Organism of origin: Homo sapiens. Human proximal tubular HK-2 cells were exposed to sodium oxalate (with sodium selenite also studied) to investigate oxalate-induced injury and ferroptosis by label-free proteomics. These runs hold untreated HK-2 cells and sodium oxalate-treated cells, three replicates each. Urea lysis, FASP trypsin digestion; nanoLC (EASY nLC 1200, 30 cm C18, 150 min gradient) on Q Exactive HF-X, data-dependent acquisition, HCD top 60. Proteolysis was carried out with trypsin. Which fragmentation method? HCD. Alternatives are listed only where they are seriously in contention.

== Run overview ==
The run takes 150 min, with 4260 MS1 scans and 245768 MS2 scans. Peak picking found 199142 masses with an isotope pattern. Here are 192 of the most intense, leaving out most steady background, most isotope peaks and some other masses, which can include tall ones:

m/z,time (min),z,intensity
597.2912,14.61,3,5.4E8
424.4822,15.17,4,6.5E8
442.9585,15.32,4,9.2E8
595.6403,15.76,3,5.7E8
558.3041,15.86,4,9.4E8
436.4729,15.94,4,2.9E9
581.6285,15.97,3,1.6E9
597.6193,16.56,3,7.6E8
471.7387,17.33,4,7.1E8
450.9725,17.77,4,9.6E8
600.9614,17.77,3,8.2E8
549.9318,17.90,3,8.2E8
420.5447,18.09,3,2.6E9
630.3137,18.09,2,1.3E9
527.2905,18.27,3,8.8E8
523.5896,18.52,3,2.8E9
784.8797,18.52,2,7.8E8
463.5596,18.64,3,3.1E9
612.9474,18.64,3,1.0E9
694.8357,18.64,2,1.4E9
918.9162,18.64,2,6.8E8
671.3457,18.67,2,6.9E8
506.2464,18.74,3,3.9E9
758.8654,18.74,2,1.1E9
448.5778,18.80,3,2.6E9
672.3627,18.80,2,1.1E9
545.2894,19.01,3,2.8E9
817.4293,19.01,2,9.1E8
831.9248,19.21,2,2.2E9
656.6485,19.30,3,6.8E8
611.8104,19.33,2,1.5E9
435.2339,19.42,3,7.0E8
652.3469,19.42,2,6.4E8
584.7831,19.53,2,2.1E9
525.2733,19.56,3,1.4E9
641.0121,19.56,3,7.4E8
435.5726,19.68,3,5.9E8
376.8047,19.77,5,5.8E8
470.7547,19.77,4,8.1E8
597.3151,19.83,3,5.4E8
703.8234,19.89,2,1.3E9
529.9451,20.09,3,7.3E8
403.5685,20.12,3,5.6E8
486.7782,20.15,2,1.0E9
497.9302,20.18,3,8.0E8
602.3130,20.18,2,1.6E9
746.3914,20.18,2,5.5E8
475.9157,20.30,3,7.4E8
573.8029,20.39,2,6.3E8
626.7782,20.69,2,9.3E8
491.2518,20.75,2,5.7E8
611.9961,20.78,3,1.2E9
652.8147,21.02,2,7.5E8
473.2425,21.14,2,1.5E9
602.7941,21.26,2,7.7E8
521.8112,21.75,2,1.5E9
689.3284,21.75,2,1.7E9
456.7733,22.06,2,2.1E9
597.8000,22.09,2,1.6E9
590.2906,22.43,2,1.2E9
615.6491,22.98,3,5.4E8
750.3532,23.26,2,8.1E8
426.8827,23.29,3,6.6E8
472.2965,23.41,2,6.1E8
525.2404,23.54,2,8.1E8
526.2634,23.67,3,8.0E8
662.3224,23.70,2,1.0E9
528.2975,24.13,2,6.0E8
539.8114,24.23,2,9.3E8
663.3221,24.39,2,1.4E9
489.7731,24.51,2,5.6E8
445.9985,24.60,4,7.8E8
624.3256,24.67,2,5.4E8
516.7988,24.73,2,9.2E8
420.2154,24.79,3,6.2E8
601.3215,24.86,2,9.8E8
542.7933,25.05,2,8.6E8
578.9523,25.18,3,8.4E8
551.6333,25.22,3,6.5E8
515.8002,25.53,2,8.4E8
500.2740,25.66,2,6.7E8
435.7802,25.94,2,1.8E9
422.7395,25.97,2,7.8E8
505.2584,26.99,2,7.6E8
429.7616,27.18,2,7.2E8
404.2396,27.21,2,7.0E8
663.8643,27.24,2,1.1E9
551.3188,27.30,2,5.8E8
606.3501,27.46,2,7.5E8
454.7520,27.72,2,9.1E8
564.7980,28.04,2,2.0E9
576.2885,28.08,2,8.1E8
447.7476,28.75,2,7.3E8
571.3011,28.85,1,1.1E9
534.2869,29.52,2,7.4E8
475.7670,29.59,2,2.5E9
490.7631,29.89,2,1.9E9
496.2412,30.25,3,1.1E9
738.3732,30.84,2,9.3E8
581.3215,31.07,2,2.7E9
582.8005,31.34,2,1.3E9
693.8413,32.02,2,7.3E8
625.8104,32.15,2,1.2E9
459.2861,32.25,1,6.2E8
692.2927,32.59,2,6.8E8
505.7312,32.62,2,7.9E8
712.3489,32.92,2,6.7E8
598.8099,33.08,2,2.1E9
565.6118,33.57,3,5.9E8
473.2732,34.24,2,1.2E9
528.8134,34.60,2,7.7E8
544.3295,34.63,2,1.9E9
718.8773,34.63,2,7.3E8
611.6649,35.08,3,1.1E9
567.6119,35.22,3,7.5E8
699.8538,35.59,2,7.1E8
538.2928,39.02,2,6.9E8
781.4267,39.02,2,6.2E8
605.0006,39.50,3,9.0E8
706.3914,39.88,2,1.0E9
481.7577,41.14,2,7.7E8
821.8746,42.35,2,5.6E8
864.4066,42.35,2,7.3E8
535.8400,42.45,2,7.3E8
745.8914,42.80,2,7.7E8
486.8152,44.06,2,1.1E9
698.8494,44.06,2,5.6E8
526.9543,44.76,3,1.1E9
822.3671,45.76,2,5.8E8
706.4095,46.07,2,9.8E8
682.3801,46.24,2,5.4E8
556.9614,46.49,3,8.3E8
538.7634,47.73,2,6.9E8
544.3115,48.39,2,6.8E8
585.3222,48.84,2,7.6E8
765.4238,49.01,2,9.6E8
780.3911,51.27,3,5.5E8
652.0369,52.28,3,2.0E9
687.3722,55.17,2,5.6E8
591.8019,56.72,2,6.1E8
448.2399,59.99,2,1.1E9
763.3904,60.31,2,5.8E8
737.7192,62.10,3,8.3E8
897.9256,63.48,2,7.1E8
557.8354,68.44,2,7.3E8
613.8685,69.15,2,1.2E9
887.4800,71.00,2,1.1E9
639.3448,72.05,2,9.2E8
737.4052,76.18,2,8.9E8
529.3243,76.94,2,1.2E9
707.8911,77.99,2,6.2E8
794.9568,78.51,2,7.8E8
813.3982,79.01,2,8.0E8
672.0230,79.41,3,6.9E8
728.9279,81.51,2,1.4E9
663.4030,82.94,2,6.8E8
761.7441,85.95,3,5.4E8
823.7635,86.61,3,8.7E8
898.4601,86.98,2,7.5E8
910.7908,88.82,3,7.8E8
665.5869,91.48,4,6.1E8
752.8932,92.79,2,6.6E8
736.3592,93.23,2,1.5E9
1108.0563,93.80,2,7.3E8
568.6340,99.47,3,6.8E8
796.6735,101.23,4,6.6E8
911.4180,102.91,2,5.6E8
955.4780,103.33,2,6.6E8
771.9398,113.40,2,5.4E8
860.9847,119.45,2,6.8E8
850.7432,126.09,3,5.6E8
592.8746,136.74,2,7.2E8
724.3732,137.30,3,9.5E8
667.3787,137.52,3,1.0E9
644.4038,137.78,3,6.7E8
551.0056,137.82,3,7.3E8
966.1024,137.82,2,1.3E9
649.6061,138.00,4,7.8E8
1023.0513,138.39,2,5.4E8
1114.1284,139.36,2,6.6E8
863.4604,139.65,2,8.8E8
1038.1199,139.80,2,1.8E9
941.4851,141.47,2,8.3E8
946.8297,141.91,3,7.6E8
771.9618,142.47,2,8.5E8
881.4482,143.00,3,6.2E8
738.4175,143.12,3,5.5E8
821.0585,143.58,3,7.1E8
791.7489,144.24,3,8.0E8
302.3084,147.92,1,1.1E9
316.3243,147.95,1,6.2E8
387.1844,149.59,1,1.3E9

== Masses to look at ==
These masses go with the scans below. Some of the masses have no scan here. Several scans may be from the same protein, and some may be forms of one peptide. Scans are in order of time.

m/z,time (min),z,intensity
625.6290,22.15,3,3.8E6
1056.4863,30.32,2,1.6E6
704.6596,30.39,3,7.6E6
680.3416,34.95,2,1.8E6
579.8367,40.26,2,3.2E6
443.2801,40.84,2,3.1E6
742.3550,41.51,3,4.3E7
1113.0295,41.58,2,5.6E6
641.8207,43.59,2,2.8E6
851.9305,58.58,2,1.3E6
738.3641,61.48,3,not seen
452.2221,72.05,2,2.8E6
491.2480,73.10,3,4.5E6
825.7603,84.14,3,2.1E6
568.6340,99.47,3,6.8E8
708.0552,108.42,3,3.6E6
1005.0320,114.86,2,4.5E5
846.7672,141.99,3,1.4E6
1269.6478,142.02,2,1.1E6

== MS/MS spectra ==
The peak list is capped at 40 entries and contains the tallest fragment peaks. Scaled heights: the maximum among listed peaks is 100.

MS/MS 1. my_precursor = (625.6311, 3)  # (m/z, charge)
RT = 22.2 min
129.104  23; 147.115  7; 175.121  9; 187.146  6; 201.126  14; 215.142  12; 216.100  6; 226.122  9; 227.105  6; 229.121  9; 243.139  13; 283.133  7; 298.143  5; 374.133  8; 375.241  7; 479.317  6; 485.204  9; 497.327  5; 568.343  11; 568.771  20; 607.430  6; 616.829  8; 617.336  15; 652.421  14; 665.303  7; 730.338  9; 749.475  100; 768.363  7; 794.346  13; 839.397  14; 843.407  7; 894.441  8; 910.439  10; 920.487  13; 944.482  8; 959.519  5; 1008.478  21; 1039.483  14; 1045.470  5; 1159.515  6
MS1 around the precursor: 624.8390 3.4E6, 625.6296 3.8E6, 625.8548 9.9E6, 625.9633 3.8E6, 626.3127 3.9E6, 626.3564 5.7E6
Top hit: VETSEGLNSDLEMHADK - 90%
Peak assignments: 129.104 is y1-H2O | 201.126 is a2 | 229.121 is b2 | 843.407 is y7 | 665.303 is y12++ | 147.115 is y1 | 1159.515 is y10 | 1045.470 is y9

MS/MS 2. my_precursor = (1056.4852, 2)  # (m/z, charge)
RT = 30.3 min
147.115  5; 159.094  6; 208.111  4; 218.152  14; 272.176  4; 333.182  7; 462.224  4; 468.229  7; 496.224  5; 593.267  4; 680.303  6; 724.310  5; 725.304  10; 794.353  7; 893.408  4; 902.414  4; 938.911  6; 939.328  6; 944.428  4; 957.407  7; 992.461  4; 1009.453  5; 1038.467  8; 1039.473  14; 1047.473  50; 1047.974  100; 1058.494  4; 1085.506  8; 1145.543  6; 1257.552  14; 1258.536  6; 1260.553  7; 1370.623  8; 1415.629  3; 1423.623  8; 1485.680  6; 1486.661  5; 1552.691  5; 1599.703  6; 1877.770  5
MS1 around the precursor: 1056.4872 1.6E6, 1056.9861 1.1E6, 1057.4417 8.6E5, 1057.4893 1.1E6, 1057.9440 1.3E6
Top hit: QPTWNDLGDKYNSMEDAK - 99%
Peak assignments: 1047.974 is prec-NH3++ | 1047.473 is prec-H2O++ | 1257.552 is y11 | 218.152 is y2 | 725.304 is b6-NH3 | 1370.623 is y12 | 1085.506 is y9 | 957.407 is y8 | 333.182 is y3 | 794.353 is y7 | 159.094 is Imm-W | 1599.703 is y14 | 938.911 is b16-H2O++ | 1485.680 is y13 | 680.303 is y6 | 1009.453 is b9-H2O | 147.115 is y1 | 496.224 is b4-NH3 | 724.310 is b6-H2O | 1877.770 is b16-NH3 | 462.224 is y4 | 593.267 is y5 | 893.408 is y15++ | 992.461 is y17++ | 208.111 is b2-H2O | 1415.629 is b12-NH3

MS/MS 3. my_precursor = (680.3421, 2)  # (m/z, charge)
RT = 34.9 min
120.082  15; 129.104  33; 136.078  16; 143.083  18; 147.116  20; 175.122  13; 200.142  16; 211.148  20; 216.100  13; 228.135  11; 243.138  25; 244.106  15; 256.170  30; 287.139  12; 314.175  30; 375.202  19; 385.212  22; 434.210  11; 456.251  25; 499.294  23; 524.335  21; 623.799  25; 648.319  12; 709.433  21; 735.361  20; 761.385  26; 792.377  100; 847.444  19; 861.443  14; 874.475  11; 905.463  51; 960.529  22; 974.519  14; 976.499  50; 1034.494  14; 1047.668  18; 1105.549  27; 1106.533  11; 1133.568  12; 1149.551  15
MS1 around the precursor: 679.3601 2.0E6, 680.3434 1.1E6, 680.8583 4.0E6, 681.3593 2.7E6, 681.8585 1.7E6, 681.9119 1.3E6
Top hit: LPDC[+57.0215]LSAEGELR - 99%
Peak assignments: 761.385 is y7 | 623.799 is y11++ | 211.148 is b2 | 1149.551 is y10 | 1034.494 is y9 | 175.122 is y1 | 874.475 is y8
Probable co-eluting peptide: AALEALGSC[+57.0215]LNNK, 2+, precursor 680.86. Ions: 143.083 is b2 | 147.116 is y1 | 256.170 is b3 | 375.202 is y3 | 385.212 is b4 | 456.251 is b5 | 648.319 is y5 | 735.361 is y6 | 792.377 is y7 | 905.463 is y8 | 976.499 is y9 | 1105.549 is y10

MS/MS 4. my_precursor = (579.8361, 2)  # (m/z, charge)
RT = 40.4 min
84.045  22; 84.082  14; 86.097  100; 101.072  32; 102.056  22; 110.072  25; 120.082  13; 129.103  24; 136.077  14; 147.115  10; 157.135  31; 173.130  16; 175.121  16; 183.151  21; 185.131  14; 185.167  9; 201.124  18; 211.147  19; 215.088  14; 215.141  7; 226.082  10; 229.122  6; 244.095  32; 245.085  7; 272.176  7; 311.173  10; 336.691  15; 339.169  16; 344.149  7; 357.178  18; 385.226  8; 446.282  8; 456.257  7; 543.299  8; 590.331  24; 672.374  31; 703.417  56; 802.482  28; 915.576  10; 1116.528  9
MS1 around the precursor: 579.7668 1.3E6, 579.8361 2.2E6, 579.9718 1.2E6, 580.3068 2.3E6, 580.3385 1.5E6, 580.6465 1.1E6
Top hit: ENLVLSTNLR - 99%
Peak assignments: 86.097 is Imm-L/I | 703.417 is y6 | 244.095 is b2 | 802.482 is y7 | 590.331 is y5 | 102.056 is a1 | 84.045 is Imm-E-H2O | 201.124 is LS internal | 357.178 is b3 | 173.130 is LS-CO internal | 339.169 is b3-H2O | 175.121 is y1 | 226.082 is b2-H2O | 915.576 is y8 | 385.226 is y3-NH3 | 456.257 is b4

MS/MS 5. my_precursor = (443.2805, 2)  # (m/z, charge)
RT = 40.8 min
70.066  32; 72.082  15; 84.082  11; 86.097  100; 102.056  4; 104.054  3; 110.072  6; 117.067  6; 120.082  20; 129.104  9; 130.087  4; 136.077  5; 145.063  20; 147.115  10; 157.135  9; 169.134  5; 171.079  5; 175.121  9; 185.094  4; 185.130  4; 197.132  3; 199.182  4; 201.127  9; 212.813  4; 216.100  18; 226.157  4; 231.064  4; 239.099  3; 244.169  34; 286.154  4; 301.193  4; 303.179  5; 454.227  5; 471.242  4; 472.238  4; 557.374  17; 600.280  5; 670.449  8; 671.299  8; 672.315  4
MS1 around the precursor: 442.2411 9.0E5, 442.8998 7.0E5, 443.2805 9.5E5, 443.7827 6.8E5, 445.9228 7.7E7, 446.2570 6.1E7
Top hit: SGAILSLPK - 99%
Peak assignments: 86.097 is Imm-L/I | 244.169 is y2 | 70.066 is Imm-P | 145.063 is b2 | 216.100 is b3 | 557.374 is y5 | 84.082 is Imm-K-NH3 | 147.115 is y1 | 129.104 is y1-H2O | 157.135 is AI-CO internal | 201.127 is LS internal | 117.067 is a2 | 130.087 is y1-NH3 | 226.157 is y2-H2O | 185.130 is AI internal

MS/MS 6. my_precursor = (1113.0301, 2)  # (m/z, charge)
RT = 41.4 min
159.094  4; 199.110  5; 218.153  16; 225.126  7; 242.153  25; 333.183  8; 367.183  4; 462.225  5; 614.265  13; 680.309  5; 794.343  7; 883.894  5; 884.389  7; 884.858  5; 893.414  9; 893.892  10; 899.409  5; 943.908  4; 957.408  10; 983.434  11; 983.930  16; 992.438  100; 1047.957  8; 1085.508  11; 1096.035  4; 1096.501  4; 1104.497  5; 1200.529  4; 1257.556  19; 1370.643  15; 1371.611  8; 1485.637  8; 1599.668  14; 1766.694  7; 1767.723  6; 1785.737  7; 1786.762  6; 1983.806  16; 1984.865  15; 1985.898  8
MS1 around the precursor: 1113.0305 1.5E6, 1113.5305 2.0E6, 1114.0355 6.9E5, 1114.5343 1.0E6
Compared with scan 2, the neutral mass is about 113.09 Da heavier. The peaks in common include that scan's y4, y6, y7, y8, y9, y11, y12 and y15++.
Top hit: LQPTWNDLGDKYNSMEDAK - 99%
Peak assignments: 992.438 is y17++ | 242.153 is b2 | 1257.556 is y11 | 983.930 is y17-NH3++ | 218.153 is y2 | 1370.643 is y12 | 614.265 is PTWND internal | 1085.508 is y9 | 983.434 is y17-H2O++ | 957.408 is y8 | 893.414 is y15++ | 1047.957 is y18-NH3++ | 333.183 is y3 | 794.343 is y7 | 225.126 is b2-NH3 | 884.389 is y15-H2O++ | 680.309 is y6 | 462.225 is y4 | 199.110 is PT internal | 1104.497 is prec-NH3++ | 159.094 is Imm-W | 943.908 is y16++ | 1200.529 is y10

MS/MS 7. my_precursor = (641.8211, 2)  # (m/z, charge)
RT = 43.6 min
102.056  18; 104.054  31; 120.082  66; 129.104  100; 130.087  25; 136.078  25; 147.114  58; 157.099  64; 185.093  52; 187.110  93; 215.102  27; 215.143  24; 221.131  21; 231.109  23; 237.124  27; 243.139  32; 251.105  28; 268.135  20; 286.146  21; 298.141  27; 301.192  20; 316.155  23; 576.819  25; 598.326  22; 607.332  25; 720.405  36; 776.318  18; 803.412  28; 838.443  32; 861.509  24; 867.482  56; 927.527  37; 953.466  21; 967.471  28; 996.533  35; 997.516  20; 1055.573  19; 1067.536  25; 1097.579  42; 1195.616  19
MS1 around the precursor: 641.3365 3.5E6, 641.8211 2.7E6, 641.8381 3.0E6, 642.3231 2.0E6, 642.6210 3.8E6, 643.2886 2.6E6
Top hit: DSLEFSLESQK - 55%
Peak assignments: 129.104 is y1-H2O | 120.082 is Imm-F | 147.114 is y1 | 838.443 is y7 | 967.471 is y8 | 298.141 is b3-H2O | 130.087 is y1-NH3 | 316.155 is b3 | 102.056 is Imm-E

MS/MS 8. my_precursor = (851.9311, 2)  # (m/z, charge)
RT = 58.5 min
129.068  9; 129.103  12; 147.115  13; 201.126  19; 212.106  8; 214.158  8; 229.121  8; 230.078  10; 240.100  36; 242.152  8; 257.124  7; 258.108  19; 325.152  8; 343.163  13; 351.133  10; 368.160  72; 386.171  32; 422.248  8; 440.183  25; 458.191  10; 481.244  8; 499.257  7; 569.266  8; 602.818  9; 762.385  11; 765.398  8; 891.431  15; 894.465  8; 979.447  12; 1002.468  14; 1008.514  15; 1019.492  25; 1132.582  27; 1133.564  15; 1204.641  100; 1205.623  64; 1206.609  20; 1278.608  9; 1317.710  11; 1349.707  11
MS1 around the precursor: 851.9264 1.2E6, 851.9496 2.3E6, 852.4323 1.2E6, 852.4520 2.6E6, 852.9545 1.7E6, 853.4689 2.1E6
Top hit: EVNDLLQENEQLMK - 99%
Peak assignments: 1132.582 is y9 | 1019.492 is y8 | 440.183 is b4-H2O | 201.126 is a2 | 891.431 is y7 | 1002.468 is y8-NH3 | 343.163 is b3 | 147.115 is y1 | 129.103 is y1-H2O | 762.385 is y6 | 458.191 is b4 | 229.121 is b2 | 325.152 is b3-H2O
Probable co-eluting peptide: EQQLPVNEETLFQK, 2+, precursor 851.95. Ions: 258.108 is b2 | 386.171 is b3 | 499.257 is b4 | 894.465 is y7 | 1008.514 is y8 | 1317.710 is y11

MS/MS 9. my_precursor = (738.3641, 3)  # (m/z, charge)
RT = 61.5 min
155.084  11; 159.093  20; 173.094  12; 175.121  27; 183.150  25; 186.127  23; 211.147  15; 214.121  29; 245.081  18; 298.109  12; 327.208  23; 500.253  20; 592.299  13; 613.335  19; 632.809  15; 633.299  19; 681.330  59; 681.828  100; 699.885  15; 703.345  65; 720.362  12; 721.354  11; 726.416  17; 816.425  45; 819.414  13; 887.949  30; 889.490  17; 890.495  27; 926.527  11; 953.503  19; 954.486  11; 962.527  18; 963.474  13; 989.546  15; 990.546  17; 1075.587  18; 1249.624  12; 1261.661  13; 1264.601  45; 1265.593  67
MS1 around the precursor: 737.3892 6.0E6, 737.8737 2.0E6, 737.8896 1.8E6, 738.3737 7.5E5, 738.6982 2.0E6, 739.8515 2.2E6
Top hit: EADEYLDKYC[+57.0215]SLLISHEK - 90%
Peak assignments: 500.253 is y4 | 613.335 is y5 | 726.416 is y6 | 1249.624 is y10 | 298.109 is b3-H2O | 173.094 is a2 | 926.527 is y8

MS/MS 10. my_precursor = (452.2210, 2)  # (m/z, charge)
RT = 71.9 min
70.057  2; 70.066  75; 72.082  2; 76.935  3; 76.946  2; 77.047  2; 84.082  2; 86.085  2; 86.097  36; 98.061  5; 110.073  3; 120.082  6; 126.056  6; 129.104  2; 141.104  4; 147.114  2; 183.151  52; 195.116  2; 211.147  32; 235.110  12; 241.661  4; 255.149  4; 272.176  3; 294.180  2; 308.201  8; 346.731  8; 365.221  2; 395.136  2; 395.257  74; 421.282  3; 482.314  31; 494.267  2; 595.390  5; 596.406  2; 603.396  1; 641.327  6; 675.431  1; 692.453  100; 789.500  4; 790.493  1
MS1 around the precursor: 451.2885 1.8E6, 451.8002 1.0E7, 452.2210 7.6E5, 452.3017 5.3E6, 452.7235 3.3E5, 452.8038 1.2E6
Top hit: DFFEAFK - 85%
Peak assignments: 235.110 is a2 | 120.082 is Imm-F | 641.327 is y5 | 147.114 is y1 | 294.180 is y2 | 494.267 is y4 | 365.221 is y3 | 129.104 is y1-H2O | 84.082 is Imm-K-NH3

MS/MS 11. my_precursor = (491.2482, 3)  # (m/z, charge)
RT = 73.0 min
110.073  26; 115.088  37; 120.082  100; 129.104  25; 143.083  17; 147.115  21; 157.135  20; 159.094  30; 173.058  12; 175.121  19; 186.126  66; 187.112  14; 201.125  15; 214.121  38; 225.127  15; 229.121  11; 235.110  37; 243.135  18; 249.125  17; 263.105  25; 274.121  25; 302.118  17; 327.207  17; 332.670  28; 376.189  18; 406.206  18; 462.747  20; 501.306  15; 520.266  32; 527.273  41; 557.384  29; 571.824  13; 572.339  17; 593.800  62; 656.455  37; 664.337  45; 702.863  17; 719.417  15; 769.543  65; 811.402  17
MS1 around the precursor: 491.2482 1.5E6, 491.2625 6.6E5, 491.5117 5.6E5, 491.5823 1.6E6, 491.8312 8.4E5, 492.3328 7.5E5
Top hit: DLFGDLPEPERSP - 75%
Peak assignments: 120.082 is Imm-F | 520.266 is y9++ | 462.747 is y8++ | 376.189 is b3 | 406.206 is y7++ | 811.402 is y7 | 201.125 is a2 | 229.121 is b2

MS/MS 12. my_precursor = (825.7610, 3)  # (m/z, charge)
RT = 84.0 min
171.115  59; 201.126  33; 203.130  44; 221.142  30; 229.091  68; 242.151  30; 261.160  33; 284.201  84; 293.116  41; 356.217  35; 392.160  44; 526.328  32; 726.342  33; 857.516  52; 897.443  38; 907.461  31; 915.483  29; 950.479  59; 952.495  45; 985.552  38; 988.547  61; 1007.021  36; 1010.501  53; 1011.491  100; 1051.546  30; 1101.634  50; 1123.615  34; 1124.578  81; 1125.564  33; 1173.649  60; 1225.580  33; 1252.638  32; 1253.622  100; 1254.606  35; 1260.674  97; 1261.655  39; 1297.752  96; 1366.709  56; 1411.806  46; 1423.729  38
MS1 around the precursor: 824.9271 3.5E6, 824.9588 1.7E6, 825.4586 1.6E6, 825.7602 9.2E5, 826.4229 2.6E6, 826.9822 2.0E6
Top hit: GLYELSASNFELHVAQGDHFIK - 60%
Peak assignments: 950.479 is y17++ | 171.115 is b2 | 897.443 is y8-H2O | 1007.021 is y18++ | 915.483 is y8

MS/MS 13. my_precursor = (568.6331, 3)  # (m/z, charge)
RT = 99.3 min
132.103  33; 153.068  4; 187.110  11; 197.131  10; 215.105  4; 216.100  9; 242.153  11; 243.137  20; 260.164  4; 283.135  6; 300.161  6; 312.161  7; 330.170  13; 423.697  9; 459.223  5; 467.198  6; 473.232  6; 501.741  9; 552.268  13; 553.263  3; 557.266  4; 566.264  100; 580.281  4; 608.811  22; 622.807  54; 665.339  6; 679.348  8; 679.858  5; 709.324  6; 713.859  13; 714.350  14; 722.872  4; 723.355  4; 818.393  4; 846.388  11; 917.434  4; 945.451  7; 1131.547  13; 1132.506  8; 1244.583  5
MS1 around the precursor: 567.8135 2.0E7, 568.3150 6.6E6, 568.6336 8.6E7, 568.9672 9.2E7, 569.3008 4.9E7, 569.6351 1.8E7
Top hit: no confident match

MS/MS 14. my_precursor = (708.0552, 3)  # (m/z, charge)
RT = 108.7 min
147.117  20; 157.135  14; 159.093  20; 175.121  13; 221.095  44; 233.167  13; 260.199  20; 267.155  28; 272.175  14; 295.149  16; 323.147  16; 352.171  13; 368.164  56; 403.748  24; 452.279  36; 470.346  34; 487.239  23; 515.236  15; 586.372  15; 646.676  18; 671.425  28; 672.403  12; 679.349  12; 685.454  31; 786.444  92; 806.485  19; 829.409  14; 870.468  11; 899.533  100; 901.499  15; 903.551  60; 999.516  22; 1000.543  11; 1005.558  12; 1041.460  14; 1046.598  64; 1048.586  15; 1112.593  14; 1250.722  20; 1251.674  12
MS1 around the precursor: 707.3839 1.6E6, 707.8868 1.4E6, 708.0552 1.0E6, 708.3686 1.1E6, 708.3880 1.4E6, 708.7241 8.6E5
Top hit: LAPTWEQLALGLEHSETVK - 60%
Peak assignments: 999.516 is y9 | 159.093 is Imm-W | 829.409 is y7 | 1112.593 is y10 | 157.135 is a2 | 870.468 is y15++

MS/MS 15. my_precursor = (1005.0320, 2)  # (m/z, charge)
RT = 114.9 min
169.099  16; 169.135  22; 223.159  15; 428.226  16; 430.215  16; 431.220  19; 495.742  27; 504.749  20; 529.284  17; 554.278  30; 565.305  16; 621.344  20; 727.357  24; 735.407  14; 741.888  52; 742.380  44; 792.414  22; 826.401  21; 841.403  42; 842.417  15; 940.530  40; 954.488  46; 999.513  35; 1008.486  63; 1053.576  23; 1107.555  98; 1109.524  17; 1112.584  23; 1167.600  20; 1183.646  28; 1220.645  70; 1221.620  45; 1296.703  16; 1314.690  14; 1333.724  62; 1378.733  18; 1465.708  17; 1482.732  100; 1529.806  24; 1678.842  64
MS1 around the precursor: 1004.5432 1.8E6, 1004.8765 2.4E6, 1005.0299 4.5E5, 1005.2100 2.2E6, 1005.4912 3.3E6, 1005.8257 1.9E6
Top hit: APTWEQLALGLEHSETVK - 65%
Peak assignments: 999.513 is y9 | 1183.646 is y11 | 1112.584 is y10 | 826.401 is b7 | 169.099 is b2 | 1296.703 is y12

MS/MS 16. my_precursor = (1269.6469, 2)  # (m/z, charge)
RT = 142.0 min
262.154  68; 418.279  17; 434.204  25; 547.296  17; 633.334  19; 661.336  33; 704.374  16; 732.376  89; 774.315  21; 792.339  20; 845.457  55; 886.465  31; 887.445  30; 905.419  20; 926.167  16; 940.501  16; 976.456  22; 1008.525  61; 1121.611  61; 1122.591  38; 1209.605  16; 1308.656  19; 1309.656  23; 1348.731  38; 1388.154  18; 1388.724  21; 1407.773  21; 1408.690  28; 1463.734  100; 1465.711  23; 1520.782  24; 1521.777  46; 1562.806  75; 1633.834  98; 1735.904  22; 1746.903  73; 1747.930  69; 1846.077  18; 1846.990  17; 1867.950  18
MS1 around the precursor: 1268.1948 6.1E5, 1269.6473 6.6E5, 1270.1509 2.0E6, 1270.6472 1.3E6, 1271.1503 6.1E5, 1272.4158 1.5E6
Top hit: DGSTATC[+57.0215]VLAVDNILYIANLGDSR - 90%
Peak assignments: 1463.734 is y13 | 1633.834 is y15 | 732.376 is y7 | 1562.806 is y14 | 262.154 is y2 | 1008.525 is y9 | 1121.611 is y10 | 845.457 is y8 | 1348.731 is y12 | 661.336 is y6 | 434.204 is y4 | 976.456 is b10 | 774.315 is b8-H2O | 792.339 is b8 | 905.419 is b9 | 547.296 is y5

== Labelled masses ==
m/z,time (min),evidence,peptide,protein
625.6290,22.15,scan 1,VETSEGLNSDLEMHADK,CENPF
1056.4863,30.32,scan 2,QPTWNDLGDKYNSMEDAK,TXNDC5
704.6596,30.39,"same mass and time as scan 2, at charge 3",QPTWNDLGDKYNSMEDAK,TXNDC5
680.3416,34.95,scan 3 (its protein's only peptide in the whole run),LPDC[+57.0215]LSAEGELR,NUDT8 (rests on one peptide)
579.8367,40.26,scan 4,ENLVLSTNLR,CENPF
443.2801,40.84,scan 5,SGAILSLPK,EMC1
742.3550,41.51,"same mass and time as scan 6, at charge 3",LQPTWNDLGDKYNSMEDAK,TXNDC5
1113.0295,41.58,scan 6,LQPTWNDLGDKYNSMEDAK,TXNDC5
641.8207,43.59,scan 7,DSLEFSLESQK (uncertain),"CENPF, if the peptide is right"
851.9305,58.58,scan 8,EVNDLLQENEQLMK,CENPF
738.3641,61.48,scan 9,EADEYLDKYC[+57.0215]SLLISHEK,CENPF
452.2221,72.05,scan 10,DFFEAFK,COPS2
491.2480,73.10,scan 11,DLFGDLPEPERSP (uncertain),"ILKAP, if the peptide is right"
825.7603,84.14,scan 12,GLYELSASNFELHVAQGDHFIK (uncertain),"TXNDC5, if the peptide is right"
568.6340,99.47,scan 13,unknown,-
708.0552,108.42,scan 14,LAPTWEQLALGLEHSETVK (uncertain),"TXNDC5, if the peptide is right"
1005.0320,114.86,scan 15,APTWEQLALGLEHSETVK (uncertain),"TXNDC5, if the peptide is right"
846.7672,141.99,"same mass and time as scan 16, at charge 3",DGSTATC[+57.0215]VLAVDNILYIANLGDSR,ILKAP
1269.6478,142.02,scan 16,DGSTATC[+57.0215]VLAVDNILYIANLGDSR,ILKAP

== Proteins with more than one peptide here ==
- Scans 1, 4, 8 and 9: 4 peptides of Centromere protein F (CENPF, P49454). These scans cover residues 1145-1158, 1445-1454, 1860-1876 and 2856-2873 of its 3114 residues. Scan 7 may belong here too.
- Scans 2 and 6: 2 peptides of Thioredoxin domain-containing protein 5 (TXNDC5, Q8NBS9). These scans cover residues 95-113 of its 432 residues. Scans 12, 14 and 15 may belong here too.